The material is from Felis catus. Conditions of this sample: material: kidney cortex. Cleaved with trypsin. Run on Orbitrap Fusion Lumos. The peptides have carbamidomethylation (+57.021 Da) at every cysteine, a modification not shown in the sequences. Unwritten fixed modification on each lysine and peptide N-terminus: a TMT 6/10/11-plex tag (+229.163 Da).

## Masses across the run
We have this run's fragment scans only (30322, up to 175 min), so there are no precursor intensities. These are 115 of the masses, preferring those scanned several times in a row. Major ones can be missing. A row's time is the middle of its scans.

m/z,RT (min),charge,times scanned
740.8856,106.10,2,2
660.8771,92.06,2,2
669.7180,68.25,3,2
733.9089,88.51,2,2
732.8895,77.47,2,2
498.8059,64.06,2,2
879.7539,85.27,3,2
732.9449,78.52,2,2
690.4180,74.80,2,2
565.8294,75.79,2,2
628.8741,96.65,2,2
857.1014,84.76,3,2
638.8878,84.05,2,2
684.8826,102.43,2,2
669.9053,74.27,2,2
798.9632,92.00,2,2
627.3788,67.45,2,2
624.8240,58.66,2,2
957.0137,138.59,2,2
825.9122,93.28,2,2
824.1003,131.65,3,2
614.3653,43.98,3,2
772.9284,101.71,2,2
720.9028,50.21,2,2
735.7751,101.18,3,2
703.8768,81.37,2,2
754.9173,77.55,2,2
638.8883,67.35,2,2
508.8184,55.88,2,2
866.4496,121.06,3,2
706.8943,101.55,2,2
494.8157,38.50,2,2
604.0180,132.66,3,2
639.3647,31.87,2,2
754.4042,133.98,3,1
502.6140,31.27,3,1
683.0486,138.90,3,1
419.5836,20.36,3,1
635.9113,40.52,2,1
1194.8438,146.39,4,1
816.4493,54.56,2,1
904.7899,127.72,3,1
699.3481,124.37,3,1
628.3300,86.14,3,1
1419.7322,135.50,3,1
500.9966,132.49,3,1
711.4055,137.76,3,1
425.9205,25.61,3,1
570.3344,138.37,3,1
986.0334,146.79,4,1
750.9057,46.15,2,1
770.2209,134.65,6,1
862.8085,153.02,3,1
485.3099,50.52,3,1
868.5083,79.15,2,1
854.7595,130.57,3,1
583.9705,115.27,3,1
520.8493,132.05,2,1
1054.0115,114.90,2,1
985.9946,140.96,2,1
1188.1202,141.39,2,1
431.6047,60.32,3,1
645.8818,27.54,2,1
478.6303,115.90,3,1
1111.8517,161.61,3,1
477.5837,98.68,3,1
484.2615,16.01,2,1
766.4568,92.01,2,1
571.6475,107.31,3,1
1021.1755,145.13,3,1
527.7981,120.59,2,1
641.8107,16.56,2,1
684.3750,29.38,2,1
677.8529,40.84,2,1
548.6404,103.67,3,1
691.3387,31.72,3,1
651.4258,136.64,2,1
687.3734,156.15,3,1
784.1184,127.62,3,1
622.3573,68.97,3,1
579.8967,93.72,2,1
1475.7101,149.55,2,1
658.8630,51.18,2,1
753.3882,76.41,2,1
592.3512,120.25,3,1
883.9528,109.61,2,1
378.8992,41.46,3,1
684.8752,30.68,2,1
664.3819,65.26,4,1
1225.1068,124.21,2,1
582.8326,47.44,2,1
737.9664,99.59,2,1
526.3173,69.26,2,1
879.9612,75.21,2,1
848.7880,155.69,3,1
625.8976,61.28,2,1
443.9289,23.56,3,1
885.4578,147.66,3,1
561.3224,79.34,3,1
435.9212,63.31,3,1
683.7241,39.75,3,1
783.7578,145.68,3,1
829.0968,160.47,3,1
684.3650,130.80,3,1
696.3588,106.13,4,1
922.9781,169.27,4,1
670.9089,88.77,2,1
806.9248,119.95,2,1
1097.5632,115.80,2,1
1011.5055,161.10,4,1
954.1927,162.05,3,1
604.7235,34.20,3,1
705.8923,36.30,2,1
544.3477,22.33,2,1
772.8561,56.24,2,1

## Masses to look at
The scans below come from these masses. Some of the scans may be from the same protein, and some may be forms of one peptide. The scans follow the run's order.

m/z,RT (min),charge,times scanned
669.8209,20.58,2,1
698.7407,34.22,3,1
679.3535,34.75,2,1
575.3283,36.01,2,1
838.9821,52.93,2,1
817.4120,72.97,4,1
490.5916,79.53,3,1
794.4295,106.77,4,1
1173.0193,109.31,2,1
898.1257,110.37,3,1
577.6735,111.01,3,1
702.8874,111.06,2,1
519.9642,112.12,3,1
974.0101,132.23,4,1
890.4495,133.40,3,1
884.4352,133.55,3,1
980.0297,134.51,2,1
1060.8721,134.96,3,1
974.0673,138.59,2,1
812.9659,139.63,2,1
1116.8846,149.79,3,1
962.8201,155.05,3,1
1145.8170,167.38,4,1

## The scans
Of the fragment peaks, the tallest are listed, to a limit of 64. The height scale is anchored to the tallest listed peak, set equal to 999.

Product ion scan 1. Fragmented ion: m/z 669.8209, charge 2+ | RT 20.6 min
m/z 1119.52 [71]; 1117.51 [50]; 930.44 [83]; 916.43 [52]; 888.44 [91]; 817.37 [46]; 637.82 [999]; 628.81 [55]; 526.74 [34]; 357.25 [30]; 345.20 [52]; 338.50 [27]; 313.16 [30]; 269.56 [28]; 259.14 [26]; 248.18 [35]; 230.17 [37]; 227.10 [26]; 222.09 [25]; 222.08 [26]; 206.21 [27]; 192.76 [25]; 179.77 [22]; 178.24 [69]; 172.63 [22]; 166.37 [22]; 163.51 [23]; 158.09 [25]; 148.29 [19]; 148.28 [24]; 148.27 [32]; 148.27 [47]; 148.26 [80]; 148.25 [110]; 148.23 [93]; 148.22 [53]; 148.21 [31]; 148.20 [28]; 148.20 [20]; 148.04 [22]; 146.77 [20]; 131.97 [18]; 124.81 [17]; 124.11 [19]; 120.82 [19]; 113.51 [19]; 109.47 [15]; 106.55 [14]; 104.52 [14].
Candidate: DGPCGTVM(+15.99)TR, highly likely, 90%
Source protein: Uromodulin (UMOD, A0ABI7Z939)
Identified fragments: 345.20 = b1+ | 817.37 = b6+ | 916.43 = b7+ | 158.09 = y1-NH3+ | 259.14 = y2-NH3+ | 930.44 = y9-CH4SO+ | 888.44 = a7+ | 637.82 = parent-CH4SO++ | 230.17 = whole tag

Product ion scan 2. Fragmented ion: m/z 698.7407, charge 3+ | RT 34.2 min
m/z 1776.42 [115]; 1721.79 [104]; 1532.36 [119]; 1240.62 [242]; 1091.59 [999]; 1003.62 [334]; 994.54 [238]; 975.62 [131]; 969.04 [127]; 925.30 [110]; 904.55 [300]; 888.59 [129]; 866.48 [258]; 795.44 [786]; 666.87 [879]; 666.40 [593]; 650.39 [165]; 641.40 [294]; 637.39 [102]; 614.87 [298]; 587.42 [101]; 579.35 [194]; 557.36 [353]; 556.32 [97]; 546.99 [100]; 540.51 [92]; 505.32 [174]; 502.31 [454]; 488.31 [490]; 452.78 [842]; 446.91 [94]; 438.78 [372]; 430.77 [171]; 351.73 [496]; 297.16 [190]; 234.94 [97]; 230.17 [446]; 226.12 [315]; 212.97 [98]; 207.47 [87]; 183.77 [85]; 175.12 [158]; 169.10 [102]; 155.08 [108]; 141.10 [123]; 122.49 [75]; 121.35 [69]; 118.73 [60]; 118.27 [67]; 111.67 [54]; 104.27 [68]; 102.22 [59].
Candidate: KN(+0.98)TTVPGAAPAAGVAPGR, almost certain, 99%
Source protein: Microtubule-associated protein (MAP4, A0ABI8AQJ9)
Identified fragments: 175.12 = y1+ | 556.32 = y6+ | 795.44 = y9+ | 866.48 = y10+ | 994.54 = y12+ | 1091.59 = y13+ | 587.42 = b1+ | 351.73 = b2++ | 904.55 = b4+ | 452.78 = b4++ | 1003.62 = b5+ | 502.31 = b5++ | 579.35 = b7++ | 614.87 = b8++ | 650.39 = b9++ | 975.62 = a5+ | 141.10 = AP-CO internal | 155.08 = PG internal | 169.10 = AP internal | 226.12 = PGA internal | 297.16 = PGAA internal | 230.17 = whole tag

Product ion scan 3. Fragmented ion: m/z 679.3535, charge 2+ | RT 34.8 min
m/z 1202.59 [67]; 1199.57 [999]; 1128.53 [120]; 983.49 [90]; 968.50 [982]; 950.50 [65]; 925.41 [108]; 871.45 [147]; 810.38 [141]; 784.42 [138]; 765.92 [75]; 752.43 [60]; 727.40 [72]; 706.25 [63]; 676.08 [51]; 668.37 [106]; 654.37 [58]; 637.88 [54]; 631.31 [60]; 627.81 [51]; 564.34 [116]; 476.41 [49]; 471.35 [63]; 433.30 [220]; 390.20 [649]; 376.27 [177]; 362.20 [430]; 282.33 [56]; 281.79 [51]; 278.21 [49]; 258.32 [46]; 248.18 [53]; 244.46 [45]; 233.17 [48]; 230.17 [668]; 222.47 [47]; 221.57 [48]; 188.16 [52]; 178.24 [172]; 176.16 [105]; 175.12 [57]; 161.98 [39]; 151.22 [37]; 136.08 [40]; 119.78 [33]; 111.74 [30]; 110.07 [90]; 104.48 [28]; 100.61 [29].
Candidate: CPSGYMGK, almost certain, 99%
Source protein: EGF-like domain-containing protein (LRP2, A0ABI8A380)
Identified fragments: 376.27 = y1+ | 433.30 = y2+ | 564.34 = y3+ | 727.40 = y4+ | 784.42 = y5+ | 871.45 = y6+ | 968.50 = y7+ | 390.20 = b1+ | 631.31 = b4+ | 925.41 = b6+ | 950.50 = y7-H2O+ | 362.20 = a1+ | 136.08 = immonium Y | 230.17 = whole tag

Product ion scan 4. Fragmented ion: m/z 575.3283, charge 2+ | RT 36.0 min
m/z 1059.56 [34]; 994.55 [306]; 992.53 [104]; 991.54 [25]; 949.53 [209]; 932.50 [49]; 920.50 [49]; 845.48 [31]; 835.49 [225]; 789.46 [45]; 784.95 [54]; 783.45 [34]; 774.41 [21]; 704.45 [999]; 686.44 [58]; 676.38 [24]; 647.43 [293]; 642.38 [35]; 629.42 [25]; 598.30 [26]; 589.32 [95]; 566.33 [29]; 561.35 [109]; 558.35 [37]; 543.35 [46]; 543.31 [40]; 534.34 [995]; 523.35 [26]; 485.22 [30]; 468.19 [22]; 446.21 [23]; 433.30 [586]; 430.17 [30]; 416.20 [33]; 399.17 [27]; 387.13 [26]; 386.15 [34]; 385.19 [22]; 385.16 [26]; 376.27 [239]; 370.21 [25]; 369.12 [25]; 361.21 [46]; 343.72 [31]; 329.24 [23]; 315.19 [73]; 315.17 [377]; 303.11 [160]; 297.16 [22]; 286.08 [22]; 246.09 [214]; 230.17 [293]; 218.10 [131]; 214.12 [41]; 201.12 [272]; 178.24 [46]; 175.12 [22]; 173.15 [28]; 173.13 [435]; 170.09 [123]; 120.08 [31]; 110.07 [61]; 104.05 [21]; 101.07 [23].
Candidate: no reliable match

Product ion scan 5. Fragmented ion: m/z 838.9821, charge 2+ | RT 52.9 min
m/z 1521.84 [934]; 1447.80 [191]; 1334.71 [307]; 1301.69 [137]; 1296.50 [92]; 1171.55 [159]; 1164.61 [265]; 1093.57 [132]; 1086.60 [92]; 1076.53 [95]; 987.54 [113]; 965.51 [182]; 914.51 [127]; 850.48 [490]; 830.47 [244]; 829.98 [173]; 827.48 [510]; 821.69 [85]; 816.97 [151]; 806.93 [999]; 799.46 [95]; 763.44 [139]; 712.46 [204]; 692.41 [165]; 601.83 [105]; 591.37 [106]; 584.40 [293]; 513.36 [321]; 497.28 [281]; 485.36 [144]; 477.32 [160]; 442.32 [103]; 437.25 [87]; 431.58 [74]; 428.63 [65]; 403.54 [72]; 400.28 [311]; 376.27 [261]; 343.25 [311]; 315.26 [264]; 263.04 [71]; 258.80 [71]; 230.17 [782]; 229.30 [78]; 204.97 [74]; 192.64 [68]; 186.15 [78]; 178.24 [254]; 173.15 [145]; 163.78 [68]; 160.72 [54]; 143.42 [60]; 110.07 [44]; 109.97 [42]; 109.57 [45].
Candidate: LGLAQDSATNTK, almost certain, 99%
Source protein: 3-hydroxyisobutyrate dehydrogenase (HIBADH, A0ABI7XB76)
Identified fragments: 376.27 = y1+ | 477.32 = y2+ | 591.37 = y3+ | 692.41 = y4+ | 763.44 = y5+ | 850.48 = y6+ | 965.51 = y7+ | 1093.57 = y8+ | 1164.61 = y9+ | 1334.71 = y11+ | 343.25 = b1+ | 400.28 = b2+ | 513.36 = b3+ | 584.40 = b4+ | 712.46 = b5+ | 827.48 = b6+ | 914.51 = b7+ | 1086.60 = b9+ | 1301.69 = b11+ | 1076.53 = y8-NH3+ | 315.26 = a1+ | 485.36 = a3+ | 829.98 = parent-H2O++ | 830.47 = parent-NH3++ | 230.17 = whole tag

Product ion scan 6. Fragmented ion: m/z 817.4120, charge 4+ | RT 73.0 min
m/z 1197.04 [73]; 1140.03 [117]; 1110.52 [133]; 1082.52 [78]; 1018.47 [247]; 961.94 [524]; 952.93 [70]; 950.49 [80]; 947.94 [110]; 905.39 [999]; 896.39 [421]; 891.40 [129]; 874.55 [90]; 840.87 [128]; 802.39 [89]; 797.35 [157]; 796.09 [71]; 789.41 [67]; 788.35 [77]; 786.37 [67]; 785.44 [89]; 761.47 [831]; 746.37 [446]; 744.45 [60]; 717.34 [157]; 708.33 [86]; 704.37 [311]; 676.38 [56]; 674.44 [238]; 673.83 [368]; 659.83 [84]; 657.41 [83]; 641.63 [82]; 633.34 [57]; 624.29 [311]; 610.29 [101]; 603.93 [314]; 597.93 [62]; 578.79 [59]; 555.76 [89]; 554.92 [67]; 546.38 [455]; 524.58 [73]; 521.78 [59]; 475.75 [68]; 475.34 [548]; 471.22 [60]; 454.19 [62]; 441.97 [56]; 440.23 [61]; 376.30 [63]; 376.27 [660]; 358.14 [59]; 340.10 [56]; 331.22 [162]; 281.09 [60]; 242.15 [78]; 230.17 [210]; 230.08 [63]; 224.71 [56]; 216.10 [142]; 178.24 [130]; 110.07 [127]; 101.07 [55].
Candidate: TPHAENACHVSCSELLQDNISQAVK, almost certain, 99%
Source protein: lysozyme (A9NJ73)
Identified fragments: 376.27 = y1+ | 475.34 = y2+ | 546.38 = y3+ | 674.44 = y4+ | 761.47 = y5+ | 874.55 = y6+ | 331.22 = b1+ | 440.23 = b6++ | 950.49 = b7+ | 475.75 = b7++ | 1110.52 = b8+ | 555.76 = b8++ | 624.29 = b9++ | 673.83 = b10++ | 717.34 = b11++ | 797.35 = b12++ | 840.87 = b13++ | 905.39 = b14++ | 603.93 = b14+++ | 961.94 = b15++ | 641.63 = b15+++ | 1018.47 = b16++ | 1140.03 = b18++ | 1197.04 = b19++ | 657.41 = y4-NH3+ | 744.45 = y5-NH3+ | 785.44 = y12-NH3++ | 708.33 = b11-H2O++ | 788.35 = b12-H2O++ | 896.39 = b14-H2O++ | 952.93 = b15-H2O++ | 1082.52 = a8+ | 216.10 = SQ internal | 230.08 = DN internal | 242.15 = LQ internal | 358.14 = QDN internal | 471.22 = LQDN internal | 101.07 = immonium Q | 110.07 = immonium H | 230.17 = whole tag

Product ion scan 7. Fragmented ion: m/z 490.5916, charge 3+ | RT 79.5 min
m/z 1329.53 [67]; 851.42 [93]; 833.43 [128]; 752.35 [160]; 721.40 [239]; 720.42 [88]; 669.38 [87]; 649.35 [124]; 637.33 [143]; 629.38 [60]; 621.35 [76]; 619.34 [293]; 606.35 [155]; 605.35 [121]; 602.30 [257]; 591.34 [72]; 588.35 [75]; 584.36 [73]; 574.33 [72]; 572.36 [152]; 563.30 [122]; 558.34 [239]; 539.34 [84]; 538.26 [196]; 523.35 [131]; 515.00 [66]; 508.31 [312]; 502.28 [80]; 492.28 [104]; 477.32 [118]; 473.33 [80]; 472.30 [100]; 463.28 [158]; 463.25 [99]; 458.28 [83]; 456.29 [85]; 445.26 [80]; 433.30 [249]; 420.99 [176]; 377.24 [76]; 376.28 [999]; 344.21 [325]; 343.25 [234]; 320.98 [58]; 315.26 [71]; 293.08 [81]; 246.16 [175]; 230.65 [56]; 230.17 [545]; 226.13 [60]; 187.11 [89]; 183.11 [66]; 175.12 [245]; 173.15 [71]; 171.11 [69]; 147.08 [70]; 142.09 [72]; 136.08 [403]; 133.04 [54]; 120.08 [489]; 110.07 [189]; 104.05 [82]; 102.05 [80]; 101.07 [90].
Candidate: NFQVDVYEAR, almost certain, 99%
Source protein: Kynurenine 3-monooxygenase (KMO, A0ABI7WF44)
Identified fragments: 175.12 = y1+ | 246.16 = y2+ | 538.26 = y4+ | 637.33 = y5+ | 752.35 = y6+ | 851.42 = y7+ | 344.21 = b1+ | 619.34 = b3+ | 833.43 = b5+ | 463.28 = a2+ | 591.34 = a3+ | 101.07 = immonium Q | 102.05 = immonium E | 120.08 = immonium F | 136.08 = immonium Y | 230.17 = whole tag

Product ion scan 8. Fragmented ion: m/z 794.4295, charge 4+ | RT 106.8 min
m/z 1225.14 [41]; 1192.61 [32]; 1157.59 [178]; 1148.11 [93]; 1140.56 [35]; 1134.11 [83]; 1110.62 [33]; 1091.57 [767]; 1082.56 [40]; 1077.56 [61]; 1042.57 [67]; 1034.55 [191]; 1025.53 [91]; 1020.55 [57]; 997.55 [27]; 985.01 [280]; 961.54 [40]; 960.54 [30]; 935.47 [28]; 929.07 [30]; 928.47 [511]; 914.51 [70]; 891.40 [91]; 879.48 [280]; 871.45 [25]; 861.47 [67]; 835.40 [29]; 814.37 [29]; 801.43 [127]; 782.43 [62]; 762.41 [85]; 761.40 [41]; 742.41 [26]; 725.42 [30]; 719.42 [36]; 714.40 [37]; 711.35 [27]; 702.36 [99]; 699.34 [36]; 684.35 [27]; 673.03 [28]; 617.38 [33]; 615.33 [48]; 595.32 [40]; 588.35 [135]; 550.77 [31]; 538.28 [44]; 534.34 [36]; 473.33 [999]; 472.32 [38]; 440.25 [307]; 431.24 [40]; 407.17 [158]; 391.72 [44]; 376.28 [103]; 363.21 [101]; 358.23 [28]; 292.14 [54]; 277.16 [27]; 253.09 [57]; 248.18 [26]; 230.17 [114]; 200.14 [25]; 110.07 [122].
Candidate: QGAESVLQN(+0.98)GLRQEDLVNIPGHDPK at M+1, highly likely, 90%
Source protein: Solute carrier family 5 member 12 (SLC5A12, A0ABI7XJU8)
Identified fragments: 376.28 = y1+ | 473.33 = y2+ | 588.35 = y3+ | 725.42 = y4+ | 363.21 = y4++ | 782.43 = y5+ | 391.72 = y5++ | 879.48 = y6+ | 440.25 = y6++ | 673.03 = y16+++ | 358.23 = b1+ | 615.33 = b4+ | 702.36 = b5+ | 801.43 = b6+ | 914.51 = b7+ | 1042.57 = b8+ | 1157.59 = b9+ | 742.41 = b12++ | 928.47 = b15++ | 985.01 = b16++ | 1034.55 = b17++ | 1091.57 = b18++ | 1148.11 = b19++ | 1225.14 = b21++ | 431.24 = y6-H2O++ | 684.35 = b5-H2O+ | 1025.53 = b8-NH3+ | 1140.56 = b9-NH3+ | 1082.56 = b18-H2O++ | 253.09 = HD internal | 292.14 = PGH internal | 407.17 = PGHD internal | 110.07 = immonium H | 230.17 = whole tag

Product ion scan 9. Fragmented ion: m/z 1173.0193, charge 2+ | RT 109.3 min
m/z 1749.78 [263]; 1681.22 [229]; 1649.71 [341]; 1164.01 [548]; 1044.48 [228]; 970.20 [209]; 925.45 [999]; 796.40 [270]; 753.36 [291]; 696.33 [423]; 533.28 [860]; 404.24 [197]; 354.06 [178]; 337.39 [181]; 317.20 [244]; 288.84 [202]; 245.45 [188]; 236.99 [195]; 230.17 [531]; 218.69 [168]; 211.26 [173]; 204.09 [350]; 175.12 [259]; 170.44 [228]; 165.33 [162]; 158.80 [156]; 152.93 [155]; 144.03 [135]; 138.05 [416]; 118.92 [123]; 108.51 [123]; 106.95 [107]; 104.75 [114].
Candidate: SSEYGAGYTCDSGLSGWYR, highly likely, 90%
Source protein: Uromodulin (UMOD, A0ABI7Z939)
Identified fragments: 175.12 = y1+ | 925.45 = y8+ | 1649.71 = y15+ | 317.20 = b1+ | 404.24 = b2+ | 533.28 = b3+ | 696.33 = b4+ | 753.36 = b5+ | 1044.48 = b8+ | 1164.01 = parent-H2O++ | 230.17 = whole tag

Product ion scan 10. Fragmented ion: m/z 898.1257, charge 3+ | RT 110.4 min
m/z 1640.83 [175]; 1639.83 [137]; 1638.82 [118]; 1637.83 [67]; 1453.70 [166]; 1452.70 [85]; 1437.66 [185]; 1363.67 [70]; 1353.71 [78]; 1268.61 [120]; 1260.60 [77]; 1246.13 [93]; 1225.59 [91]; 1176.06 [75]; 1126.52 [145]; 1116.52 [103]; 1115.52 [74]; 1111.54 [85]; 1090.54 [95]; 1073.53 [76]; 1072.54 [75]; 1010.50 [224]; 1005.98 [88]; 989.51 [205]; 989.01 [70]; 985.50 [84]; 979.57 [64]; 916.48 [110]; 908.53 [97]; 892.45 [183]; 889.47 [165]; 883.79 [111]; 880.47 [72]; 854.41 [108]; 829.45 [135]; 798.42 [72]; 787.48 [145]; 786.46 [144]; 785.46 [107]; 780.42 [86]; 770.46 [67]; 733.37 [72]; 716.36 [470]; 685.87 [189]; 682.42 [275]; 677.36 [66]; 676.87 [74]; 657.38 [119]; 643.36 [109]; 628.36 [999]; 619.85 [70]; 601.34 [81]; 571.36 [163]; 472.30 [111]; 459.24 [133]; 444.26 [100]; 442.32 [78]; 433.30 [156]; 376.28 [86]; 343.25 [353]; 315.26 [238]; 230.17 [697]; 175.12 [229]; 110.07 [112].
Candidate: LEEDISSSMTN(+0.98)STAASRPPVTLR, about even, 40%
Source protein: a variant or close relative of K Homology domain-containing protein (PCBP1, A0ABI7ZIP3), if the peptide is right
Identified fragments: 175.12 = y1+ | 682.42 = y6+ | 628.36 = y12++ | 685.87 = y13++ | 989.01 = y19++ | 343.25 = b1+ | 472.30 = b2+ | 601.34 = b3+ | 716.36 = b4+ | 829.45 = b5+ | 916.48 = b6+ | 1090.54 = b8+ | 1437.66 = b11+ | 1005.98 = b17++ | 908.53 = y8-NH3+ | 979.57 = y9-NH3+ | 1353.71 = y13-NH3+ | 676.87 = y13-H2O++ | 677.36 = y13-NH3++ | 985.50 = b7-H2O+ | 1072.54 = b8-H2O+ | 315.26 = a1+ | 892.45 = parent-NH3+++ | 230.17 = whole tag | 1073.53 = b8-H2O+ M+1

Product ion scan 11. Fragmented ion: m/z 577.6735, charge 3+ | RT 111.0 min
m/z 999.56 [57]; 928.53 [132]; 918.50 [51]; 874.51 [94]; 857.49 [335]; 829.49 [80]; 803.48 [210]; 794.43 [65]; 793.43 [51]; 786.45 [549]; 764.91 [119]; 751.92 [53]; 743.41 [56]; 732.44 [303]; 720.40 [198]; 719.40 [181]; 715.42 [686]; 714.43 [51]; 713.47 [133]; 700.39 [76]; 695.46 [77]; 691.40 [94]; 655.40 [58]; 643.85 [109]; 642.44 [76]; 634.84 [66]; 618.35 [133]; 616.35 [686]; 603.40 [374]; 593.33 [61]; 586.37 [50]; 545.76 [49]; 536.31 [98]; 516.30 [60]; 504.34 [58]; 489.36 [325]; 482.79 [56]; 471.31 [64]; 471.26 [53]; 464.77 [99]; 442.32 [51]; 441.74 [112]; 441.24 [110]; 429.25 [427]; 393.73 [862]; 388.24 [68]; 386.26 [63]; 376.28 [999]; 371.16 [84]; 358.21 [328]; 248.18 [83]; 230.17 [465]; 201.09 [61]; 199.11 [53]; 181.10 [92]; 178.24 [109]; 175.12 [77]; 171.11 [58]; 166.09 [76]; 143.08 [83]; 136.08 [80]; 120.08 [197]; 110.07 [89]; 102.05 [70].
Candidate: ASIDVAAAAENIK, almost certain, 99%
Source protein: Integrin subunit alpha 6 (ITGA6, A0ABI7ZUC6)
Identified fragments: 376.28 = y1+ | 489.36 = y2+ | 603.40 = y3+ | 732.44 = y4+ | 803.48 = y5+ | 874.51 = y6+ | 388.24 = b2+ | 616.35 = b4+ | 715.42 = b5+ | 786.45 = b6+ | 857.49 = b7+ | 928.53 = b8+ | 999.56 = b9+ | 586.37 = y3-NH3+ | 714.43 = y4-H2O+ | 358.21 = y4-NH3++ | 393.73 = y5-NH3++ | 429.25 = y6-NH3++ | 464.77 = y7-NH3++ | 829.49 = a7+ | 143.08 = AA internal | 171.11 = VA internal | 201.09 = AE internal | 102.05 = immonium E | 230.17 = whole tag

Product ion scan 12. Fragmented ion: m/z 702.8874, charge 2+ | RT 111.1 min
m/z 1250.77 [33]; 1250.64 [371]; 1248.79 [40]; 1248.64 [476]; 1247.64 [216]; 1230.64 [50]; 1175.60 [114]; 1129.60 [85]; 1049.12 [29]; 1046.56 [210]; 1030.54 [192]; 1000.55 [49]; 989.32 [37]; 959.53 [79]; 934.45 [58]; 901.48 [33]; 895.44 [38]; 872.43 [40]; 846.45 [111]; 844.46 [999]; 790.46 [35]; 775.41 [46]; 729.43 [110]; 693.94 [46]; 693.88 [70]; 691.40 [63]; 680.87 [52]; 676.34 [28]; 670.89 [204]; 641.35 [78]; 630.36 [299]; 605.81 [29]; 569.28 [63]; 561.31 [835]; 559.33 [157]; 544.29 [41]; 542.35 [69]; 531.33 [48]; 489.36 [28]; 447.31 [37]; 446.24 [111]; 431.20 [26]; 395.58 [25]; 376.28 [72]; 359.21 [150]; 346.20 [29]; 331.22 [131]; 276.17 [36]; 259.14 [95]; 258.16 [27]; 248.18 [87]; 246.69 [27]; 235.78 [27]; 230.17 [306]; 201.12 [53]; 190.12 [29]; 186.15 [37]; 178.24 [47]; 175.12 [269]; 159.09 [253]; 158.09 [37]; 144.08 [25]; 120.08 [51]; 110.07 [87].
Candidate: ESLAVDWVTR, almost certain, 99%
Source protein: EGF-like domain-containing protein (LRP2, A0ABI8A380)
Identified fragments: 175.12 = y1+ | 276.17 = y2+ | 561.31 = y4+ | 676.34 = y5+ | 775.41 = y6+ | 846.45 = y7+ | 959.53 = y8+ | 1046.56 = y9+ | 359.21 = b1+ | 446.24 = b2+ | 559.33 = b3+ | 630.36 = b4+ | 729.43 = b5+ | 844.46 = b6+ | 1030.54 = b7+ | 1129.60 = b8+ | 158.09 = y1-NH3+ | 258.16 = y2-H2O+ | 259.14 = y2-NH3+ | 544.29 = y4-NH3+ | 331.22 = a1+ | 531.33 = a3+ | 693.88 = parent-H2O++ | 201.12 = SL internal | 159.09 = immonium W | 230.17 = whole tag

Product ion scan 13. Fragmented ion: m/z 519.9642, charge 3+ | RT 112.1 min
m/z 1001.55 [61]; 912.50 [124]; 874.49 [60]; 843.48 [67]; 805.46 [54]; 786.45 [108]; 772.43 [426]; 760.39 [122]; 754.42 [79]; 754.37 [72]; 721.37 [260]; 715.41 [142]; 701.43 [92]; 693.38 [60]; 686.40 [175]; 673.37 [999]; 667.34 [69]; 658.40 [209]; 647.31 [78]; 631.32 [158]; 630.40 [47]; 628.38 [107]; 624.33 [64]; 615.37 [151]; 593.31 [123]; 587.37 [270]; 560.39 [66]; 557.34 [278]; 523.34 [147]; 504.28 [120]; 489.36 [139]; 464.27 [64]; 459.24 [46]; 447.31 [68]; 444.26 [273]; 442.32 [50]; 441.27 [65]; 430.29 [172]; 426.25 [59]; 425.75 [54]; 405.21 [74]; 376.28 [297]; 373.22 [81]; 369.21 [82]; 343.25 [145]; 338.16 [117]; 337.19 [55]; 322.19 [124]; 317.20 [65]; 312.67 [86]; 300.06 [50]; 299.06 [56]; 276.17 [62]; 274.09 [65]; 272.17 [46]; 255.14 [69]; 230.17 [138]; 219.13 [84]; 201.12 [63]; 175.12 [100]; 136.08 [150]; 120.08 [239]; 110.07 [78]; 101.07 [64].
Candidate: SLQDIGSALATPR, almost certain, 99%
Source protein: Cobalamin adenosyltransferase-like domain-containing protein (MMAB, A0ABI8AGD9)
Identified fragments: 175.12 = y1+ | 272.17 = y2+ | 373.22 = y3+ | 444.26 = y4+ | 557.34 = y5+ | 628.38 = y6+ | 715.41 = y7+ | 772.43 = y8+ | 317.20 = b1+ | 430.29 = b2+ | 673.37 = b4+ | 786.45 = b5+ | 843.48 = b6+ | 1001.55 = b8+ | 255.14 = y2-NH3+ | 426.25 = y4-H2O+ | 754.42 = y8-H2O+ | 912.50 = b7-H2O+ | 101.07 = immonium Q | 230.17 = whole tag

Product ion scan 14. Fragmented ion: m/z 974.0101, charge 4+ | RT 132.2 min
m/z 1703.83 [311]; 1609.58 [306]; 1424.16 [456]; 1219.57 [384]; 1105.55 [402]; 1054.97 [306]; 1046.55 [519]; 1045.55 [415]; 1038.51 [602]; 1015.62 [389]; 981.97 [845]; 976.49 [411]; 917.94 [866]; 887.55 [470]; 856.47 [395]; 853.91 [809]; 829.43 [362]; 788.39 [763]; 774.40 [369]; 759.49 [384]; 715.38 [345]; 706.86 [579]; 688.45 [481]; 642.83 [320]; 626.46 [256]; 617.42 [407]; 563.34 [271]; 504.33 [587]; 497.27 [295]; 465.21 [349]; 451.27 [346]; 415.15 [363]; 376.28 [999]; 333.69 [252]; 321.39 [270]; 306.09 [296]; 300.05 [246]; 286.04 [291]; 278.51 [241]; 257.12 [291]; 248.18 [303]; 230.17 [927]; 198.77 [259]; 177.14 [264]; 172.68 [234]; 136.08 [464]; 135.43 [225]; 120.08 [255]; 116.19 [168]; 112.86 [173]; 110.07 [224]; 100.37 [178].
Candidate: QLQEQHYQQYMQQLYQAQLAQQQAALQK, almost certain, 99%
Source protein: Acyl-CoA binding domain containing 3 (ACBD3, A0ABI7WT68)
Identified fragments: 376.28 = y1+ | 504.33 = y2+ | 617.42 = y3+ | 688.45 = y4+ | 759.49 = y5+ | 887.55 = y6+ | 1015.62 = y7+ | 856.47 = b5+ | 497.27 = b6++ | 642.83 = b8++ | 706.86 = b9++ | 788.39 = b10++ | 853.91 = b11++ | 917.94 = b12++ | 981.97 = b13++ | 1038.51 = b14++ | 1219.57 = b17++ | 976.49 = b6-NH3+ | 257.12 = QQ internal | 110.07 = immonium H | 136.08 = immonium Y | 230.17 = whole tag

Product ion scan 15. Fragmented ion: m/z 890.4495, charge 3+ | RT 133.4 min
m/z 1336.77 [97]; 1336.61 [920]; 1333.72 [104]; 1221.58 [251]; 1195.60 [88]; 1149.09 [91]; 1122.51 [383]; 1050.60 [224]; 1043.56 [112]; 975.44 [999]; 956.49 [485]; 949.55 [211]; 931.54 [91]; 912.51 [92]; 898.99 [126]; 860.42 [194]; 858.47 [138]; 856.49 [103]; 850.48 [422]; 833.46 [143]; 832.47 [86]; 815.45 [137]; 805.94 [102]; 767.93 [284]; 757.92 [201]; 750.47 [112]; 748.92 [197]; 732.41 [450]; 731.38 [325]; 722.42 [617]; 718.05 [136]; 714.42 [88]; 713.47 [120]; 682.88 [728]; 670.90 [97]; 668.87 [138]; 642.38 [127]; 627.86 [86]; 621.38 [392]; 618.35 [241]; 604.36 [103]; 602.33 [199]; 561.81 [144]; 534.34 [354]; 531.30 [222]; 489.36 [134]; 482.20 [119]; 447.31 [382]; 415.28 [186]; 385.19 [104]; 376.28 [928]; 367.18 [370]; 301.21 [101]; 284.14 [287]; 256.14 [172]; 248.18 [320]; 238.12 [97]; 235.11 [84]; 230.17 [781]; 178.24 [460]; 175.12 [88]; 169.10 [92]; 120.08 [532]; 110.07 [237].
Candidate: ATEAEEDFVDPWTVQTSSAK, almost certain, 99%
Source protein: Tryptophan--tRNA ligase, cytoplasmic (WARS1, A0ABI7XNA1)
Identified fragments: 376.28 = y1+ | 447.31 = y2+ | 534.34 = y3+ | 621.38 = y4+ | 722.42 = y5+ | 850.48 = y6+ | 949.55 = y7+ | 1050.60 = y8+ | 1333.72 = y10+ | 301.21 = b1+ | 531.30 = b3+ | 602.33 = b4+ | 731.38 = b5+ | 860.42 = b6+ | 975.44 = b7+ | 1122.51 = b8+ | 1221.58 = b9+ | 1336.61 = b10+ | 832.47 = y6-H2O+ | 833.46 = y6-NH3+ | 931.54 = y7-H2O+ | 256.14 = PW-CO internal | 284.14 = PW internal | 367.18 = PWT-H2O internal | 385.19 = PWT internal | 120.08 = immonium F | 230.17 = whole tag

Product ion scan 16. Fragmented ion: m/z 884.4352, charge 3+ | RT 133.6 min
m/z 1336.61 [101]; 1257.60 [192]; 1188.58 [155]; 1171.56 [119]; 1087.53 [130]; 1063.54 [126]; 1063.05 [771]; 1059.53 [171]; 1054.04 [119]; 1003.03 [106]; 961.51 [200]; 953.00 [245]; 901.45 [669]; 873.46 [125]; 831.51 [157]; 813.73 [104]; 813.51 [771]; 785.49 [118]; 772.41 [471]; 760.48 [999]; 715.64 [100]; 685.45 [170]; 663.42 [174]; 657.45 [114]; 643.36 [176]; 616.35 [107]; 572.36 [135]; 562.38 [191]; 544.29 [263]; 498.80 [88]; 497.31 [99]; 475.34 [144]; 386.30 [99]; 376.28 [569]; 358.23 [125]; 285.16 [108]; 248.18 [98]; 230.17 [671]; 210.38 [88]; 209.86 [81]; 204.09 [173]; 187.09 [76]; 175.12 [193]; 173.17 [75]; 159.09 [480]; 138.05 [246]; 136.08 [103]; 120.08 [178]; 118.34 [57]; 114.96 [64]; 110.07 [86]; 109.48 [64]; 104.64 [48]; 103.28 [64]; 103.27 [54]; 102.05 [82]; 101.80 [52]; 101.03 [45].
Candidate: QADVEEWTSWDEDAPTSVK, almost certain, 99%
Source protein: Receptor-binding cancer antigen expressed on SiSo cells (EBAG9, A0ABI7WH00)
Identified fragments: 376.28 = y1+ | 475.34 = y2+ | 562.38 = y3+ | 663.42 = y4+ | 760.48 = y5+ | 831.51 = y6+ | 358.23 = b1+ | 544.29 = b3+ | 643.36 = b4+ | 772.41 = b5+ | 901.45 = b6+ | 1087.53 = b7+ | 1188.58 = b8+ | 813.51 = y6-H2O+ | 1171.56 = b8-NH3+ | 1257.60 = b9-H2O+ | 873.46 = a6+ | 1059.53 = a7+ | 102.05 = immonium E | 159.09 = immonium W | 230.17 = whole tag

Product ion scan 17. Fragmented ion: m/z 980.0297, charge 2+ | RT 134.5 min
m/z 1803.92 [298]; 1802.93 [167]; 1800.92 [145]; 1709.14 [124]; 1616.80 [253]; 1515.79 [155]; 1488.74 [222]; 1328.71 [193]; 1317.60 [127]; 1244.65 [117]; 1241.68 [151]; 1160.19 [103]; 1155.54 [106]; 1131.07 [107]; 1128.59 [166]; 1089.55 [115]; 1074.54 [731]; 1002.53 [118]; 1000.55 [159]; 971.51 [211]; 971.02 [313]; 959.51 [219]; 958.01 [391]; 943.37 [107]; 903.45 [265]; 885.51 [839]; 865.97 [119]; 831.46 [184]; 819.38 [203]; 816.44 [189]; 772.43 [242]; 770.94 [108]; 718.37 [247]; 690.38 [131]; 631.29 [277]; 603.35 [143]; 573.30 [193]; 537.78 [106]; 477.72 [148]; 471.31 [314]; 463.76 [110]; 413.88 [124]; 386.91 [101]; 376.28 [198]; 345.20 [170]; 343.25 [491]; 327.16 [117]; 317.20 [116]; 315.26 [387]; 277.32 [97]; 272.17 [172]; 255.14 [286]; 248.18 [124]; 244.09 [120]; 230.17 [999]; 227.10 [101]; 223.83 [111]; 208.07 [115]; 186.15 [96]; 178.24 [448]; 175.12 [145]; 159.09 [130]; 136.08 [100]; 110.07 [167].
Relative to scan 13, the neutral mass is about 401.17 Da heavier. Recurring here: that scan's y1+, y2+ and y8+. Shifted by that mass: scan 13's b1+ to 718.37 (b4+ here), b2+ to 831.46 (b5+ here), b4+ to 1074.54 (b7+ here), b6+ to 1244.65 (b9+ here).
Candidate: IQCSLQDIGSALATPR, almost certain, 99%
Source protein: Cobalamin adenosyltransferase-like domain-containing protein (MMAB, A0ABI8AGD9)
Identified fragments: 175.12 = y1+ | 272.17 = y2+ | 772.43 = y8+ | 885.51 = y9+ | 1000.55 = y10+ | 1128.59 = y11+ | 1241.68 = y12+ | 1328.71 = y13+ | 1488.74 = y14+ | 1616.80 = y15+ | 343.25 = b1+ | 471.31 = b2+ | 718.37 = b4+ | 831.46 = b5+ | 959.51 = b6+ | 1074.54 = b7+ | 1244.65 = b9+ | 1515.79 = b12+ | 255.14 = y2-NH3+ | 315.26 = a1+ | 603.35 = a3+ | 690.38 = a4+ | 971.02 = parent-H2O++ | 971.51 = parent-NH3++ | 244.09 = QD internal | 230.17 = whole tag

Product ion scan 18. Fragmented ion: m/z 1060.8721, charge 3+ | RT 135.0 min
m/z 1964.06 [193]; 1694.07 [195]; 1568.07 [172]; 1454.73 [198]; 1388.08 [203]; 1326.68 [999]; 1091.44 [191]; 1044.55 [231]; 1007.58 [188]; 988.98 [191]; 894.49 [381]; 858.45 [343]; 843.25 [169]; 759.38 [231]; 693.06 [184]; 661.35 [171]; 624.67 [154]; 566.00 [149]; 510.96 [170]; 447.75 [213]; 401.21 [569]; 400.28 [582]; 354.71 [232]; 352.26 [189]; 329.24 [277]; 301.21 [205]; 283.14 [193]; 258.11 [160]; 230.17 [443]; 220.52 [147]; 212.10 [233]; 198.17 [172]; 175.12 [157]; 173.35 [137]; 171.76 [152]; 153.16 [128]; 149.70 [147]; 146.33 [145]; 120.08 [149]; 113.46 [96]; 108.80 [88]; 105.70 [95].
Candidate: VAPPNADLEQGFQEGAPNASVVMQVPER at M+1, highly likely, 90%
Source protein: Mitochondrial fission factor (MFF, A0ABI7ZZE7)
Identified fragments: 175.12 = y1+ | 401.21 = y3+ | 759.38 = y6+ | 858.45 = y7+ | 1044.55 = y9+ | 1326.68 = y12+ | 1454.73 = y14+ | 329.24 = b1+ | 400.28 = b2+ | 894.49 = b7+ | 1007.58 = b8+ | 212.10 = PN internal | 258.11 = EQ internal | 283.14 = PNA internal | 120.08 = immonium F | 230.17 = whole tag

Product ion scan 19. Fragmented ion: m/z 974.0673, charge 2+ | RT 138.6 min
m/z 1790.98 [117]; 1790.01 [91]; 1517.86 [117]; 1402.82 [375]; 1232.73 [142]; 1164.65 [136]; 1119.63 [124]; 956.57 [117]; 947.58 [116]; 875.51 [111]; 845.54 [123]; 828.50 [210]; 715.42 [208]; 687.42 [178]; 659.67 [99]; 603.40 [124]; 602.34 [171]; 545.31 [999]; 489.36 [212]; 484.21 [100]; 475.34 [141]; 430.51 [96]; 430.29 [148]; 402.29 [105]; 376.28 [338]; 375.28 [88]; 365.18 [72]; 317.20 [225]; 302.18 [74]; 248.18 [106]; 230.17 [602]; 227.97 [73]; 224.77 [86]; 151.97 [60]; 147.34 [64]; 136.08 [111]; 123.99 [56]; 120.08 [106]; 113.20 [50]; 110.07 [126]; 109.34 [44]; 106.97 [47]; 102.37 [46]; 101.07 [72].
Candidate: SIN(+0.98)GILFPGGSANLK, almost certain, 99%
Source protein: folate gamma-glutamyl hydrolase (GGH, A0ABI7WHL4)
Identified fragments: 376.28 = y1+ | 489.36 = y2+ | 603.40 = y3+ | 875.51 = y7+ | 1119.63 = y9+ | 1232.73 = y10+ | 1402.82 = y12+ | 1517.86 = y13+ | 317.20 = b1+ | 430.29 = b2+ | 545.31 = b3+ | 602.34 = b4+ | 715.42 = b5+ | 828.50 = b6+ | 402.29 = a2+ | 687.42 = a5+ | 484.21 = PGGSAN internal | 120.08 = immonium F | 230.17 = whole tag

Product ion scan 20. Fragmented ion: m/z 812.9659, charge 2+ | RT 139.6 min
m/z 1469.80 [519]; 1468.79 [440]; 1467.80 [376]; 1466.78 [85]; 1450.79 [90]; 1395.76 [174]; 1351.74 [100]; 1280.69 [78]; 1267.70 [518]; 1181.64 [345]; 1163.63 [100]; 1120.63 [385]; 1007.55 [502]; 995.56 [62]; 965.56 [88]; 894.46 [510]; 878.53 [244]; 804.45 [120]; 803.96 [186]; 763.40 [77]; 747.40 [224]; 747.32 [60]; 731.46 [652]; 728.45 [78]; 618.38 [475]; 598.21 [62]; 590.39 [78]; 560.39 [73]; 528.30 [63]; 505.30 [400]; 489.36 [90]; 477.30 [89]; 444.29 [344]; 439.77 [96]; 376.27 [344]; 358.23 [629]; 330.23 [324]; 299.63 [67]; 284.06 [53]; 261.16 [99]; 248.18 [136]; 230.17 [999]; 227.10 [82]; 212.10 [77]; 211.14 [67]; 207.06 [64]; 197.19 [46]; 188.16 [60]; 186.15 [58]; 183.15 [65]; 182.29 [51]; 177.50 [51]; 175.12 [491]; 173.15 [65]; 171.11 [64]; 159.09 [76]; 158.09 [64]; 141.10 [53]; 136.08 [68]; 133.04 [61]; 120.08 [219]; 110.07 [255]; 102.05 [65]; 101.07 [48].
Candidate: QFLIFSSEVAVR, almost certain, 99%
Source protein: EGF-like domain-containing protein (LRP2, A0ABI8A380)
Identified fragments: 175.12 = y1+ | 444.29 = y4+ | 747.40 = y7+ | 894.46 = y8+ | 1007.55 = y9+ | 1120.63 = y10+ | 1267.70 = y11+ | 358.23 = b1+ | 505.30 = b2+ | 618.38 = b3+ | 731.46 = b4+ | 878.53 = b5+ | 965.56 = b6+ | 1181.64 = b8+ | 1280.69 = b9+ | 1351.74 = b10+ | 158.09 = y1-NH3+ | 1163.63 = b8-H2O+ | 330.23 = a1+ | 477.30 = a2+ | 590.39 = a3+ | 803.96 = parent-H2O++ | 804.45 = parent-NH3++ | 171.11 = VA internal | 261.16 = FL internal | 101.07 = immonium Q | 102.05 = immonium E | 120.08 = immonium F | 230.17 = whole tag

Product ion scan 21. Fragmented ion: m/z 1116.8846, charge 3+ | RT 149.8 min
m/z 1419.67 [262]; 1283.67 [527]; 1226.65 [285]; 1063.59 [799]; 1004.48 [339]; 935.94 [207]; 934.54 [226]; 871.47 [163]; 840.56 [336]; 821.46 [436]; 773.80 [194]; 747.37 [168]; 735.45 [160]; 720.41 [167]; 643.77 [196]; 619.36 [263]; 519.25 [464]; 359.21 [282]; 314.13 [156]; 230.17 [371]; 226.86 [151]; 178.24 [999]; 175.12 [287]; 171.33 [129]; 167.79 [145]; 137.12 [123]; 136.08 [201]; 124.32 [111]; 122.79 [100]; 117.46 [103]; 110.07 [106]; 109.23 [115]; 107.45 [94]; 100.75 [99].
Candidate: EIFTTLEYGPVPESHACALAWLDTQDR, almost certain, 99%
Source protein: Aldehyde dehydrogenase family 16 member A1 (ALDH16A1, A0ABI7Z9S8)
Identified fragments: 175.12 = y1+ | 519.25 = y4+ | 747.37 = y6+ | 1004.48 = y8+ | 1419.67 = y12+ | 359.21 = b1+ | 619.36 = b3+ | 720.41 = b4+ | 821.46 = b5+ | 934.54 = b6+ | 1063.59 = b7+ | 1226.65 = b8+ | 1283.67 = b9+ | 314.13 = PES internal | 110.07 = immonium H | 136.08 = immonium Y | 230.17 = whole tag

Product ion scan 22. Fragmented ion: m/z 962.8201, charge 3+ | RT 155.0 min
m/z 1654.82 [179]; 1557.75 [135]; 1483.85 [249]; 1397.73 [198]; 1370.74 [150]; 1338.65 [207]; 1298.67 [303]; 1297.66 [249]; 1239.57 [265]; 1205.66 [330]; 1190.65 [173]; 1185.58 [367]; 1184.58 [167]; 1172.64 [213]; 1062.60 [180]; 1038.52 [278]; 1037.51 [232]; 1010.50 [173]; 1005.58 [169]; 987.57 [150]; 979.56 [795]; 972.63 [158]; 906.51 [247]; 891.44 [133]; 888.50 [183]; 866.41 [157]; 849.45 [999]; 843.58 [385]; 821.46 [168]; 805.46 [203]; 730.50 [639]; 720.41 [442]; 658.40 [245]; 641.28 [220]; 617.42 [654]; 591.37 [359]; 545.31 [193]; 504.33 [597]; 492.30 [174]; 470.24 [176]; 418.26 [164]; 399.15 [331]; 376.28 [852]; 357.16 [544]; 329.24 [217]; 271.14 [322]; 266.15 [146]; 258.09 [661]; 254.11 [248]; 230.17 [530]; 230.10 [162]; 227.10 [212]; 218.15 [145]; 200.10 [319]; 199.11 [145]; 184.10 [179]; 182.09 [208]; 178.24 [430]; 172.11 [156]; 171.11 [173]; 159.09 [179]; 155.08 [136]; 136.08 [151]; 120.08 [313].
Candidate: SLDIFTVGGSGDGLVTNSAWETFQR, highly likely, 90%
Source protein: Laminin subunit beta 1 (LAMB1, A0ABI7X5Y1)
Identified fragments: 866.41 = y6+ | 1239.57 = y10+ | 1338.65 = y11+ | 545.31 = b3+ | 658.40 = b4+ | 805.46 = b5+ | 906.51 = b6+ | 1005.58 = b7+ | 1062.60 = b8+ | 888.50 = b6-H2O+ | 987.57 = b7-H2O+ | 120.08 = immonium F | 159.09 = immonium W | 230.17 = whole tag

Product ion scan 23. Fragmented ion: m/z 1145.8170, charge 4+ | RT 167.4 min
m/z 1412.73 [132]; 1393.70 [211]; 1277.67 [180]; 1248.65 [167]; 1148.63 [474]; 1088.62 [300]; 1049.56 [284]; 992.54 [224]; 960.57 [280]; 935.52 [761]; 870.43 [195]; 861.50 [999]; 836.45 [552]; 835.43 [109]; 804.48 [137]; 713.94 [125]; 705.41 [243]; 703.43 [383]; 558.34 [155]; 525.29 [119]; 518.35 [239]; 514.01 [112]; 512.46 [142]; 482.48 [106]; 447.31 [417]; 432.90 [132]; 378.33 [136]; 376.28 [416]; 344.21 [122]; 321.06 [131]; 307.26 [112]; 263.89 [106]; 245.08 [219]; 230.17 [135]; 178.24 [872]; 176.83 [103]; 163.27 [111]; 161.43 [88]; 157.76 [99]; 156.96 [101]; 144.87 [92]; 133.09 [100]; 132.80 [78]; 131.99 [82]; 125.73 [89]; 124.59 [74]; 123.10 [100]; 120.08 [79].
Candidate: NLTFMVGGVEDEFAAAQELLGCMGSNVVYCGAVGTGQAAK, highly likely, 90%
Source protein: 3-hydroxyisobutyrate dehydrogenase (HIBADH, A0ABI7XB76)
Identified fragments: 376.28 = y1+ | 447.31 = y2+ | 518.35 = y3+ | 703.43 = y5+ | 804.48 = y6+ | 861.50 = y7+ | 960.57 = y8+ | 1088.62 = y10+ | 1248.65 = y11+ | 344.21 = b1+ | 558.34 = b3+ | 705.41 = b4+ | 836.45 = b5+ | 935.52 = b6+ | 992.54 = b7+ | 1049.56 = b8+ | 1148.63 = b9+ | 1277.67 = b10+ | 1393.70 = y12-H2O+ | 245.08 = ED internal | 120.08 = immonium F | 230.17 = whole tag

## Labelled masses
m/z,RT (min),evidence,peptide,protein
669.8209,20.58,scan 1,DGPCGTVM(+15.99)TR,UMOD
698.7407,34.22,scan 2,KN(+0.98)TTVPGAAPAAGVAPGR,MAP4
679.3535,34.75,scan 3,CPSGYMGK,LRP2
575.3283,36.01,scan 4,unknown,-
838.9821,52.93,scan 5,LGLAQDSATNTK,HIBADH
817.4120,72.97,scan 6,TPHAENACHVSCSELLQDNISQAVK,lysozyme (A9NJ73)
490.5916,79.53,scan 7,NFQVDVYEAR,KMO
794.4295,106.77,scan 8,QGAESVLQN(+0.98)GLRQEDLVNIPGHDPK at M+1,SLC5A12
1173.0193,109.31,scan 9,SSEYGAGYTCDSGLSGWYR,UMOD
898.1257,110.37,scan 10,LEEDISSSMTN(+0.98)STAASRPPVTLR (only a guess),"a variant or close relative of PCBP1, if the peptide is right"
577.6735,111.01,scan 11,ASIDVAAAAENIK,ITGA6
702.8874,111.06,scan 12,ESLAVDWVTR,LRP2
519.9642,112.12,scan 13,SLQDIGSALATPR,MMAB
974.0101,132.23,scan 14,QLQEQHYQQYMQQLYQAQLAQQQAALQK,ACBD3
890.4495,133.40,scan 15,ATEAEEDFVDPWTVQTSSAK,WARS1
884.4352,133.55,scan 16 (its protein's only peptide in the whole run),QADVEEWTSWDEDAPTSVK,EBAG9 (rests on one peptide)
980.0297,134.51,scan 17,IQCSLQDIGSALATPR,MMAB
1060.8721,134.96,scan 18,VAPPNADLEQGFQEGAPNASVVMQVPER at M+1,MFF
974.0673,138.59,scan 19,SIN(+0.98)GILFPGGSANLK,GGH
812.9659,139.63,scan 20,QFLIFSSEVAVR,LRP2
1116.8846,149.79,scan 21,EIFTTLEYGPVPESHACALAWLDTQDR,ALDH16A1
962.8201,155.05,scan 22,SLDIFTVGGSGDGLVTNSAWETFQR,LAMB1
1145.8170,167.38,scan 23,NLTFMVGGVEDEFAAAQELLGCMGSNVVYCGAVGTGQAAK,HIBADH

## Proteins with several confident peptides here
- Scans 1 and 9: 2 peptides of Uromodulin (UMOD, A0ABI7Z939). These scans cover residues 188-206 and 387-396 of its 642 residues.
- Scans 3, 12 and 20: 3 peptides of EGF-like domain-containing protein (LRP2, A0ABI8A380). These scans cover residues 707-718, 3273-3282 and 4399-4406 of its 4651 residues.
- Scans 5 and 23: 2 peptides of 3-hydroxyisobutyrate dehydrogenase (HIBADH, A0ABI7XB76). These scans cover residues 170-209 and 286-297 of its 336 residues.
- Scans 13 and 17: 2 peptides of Cobalamin adenosyltransferase-like domain-containing protein (MMAB, A0ABI8AGD9). These scans cover residues 111-126 of its 317 residues.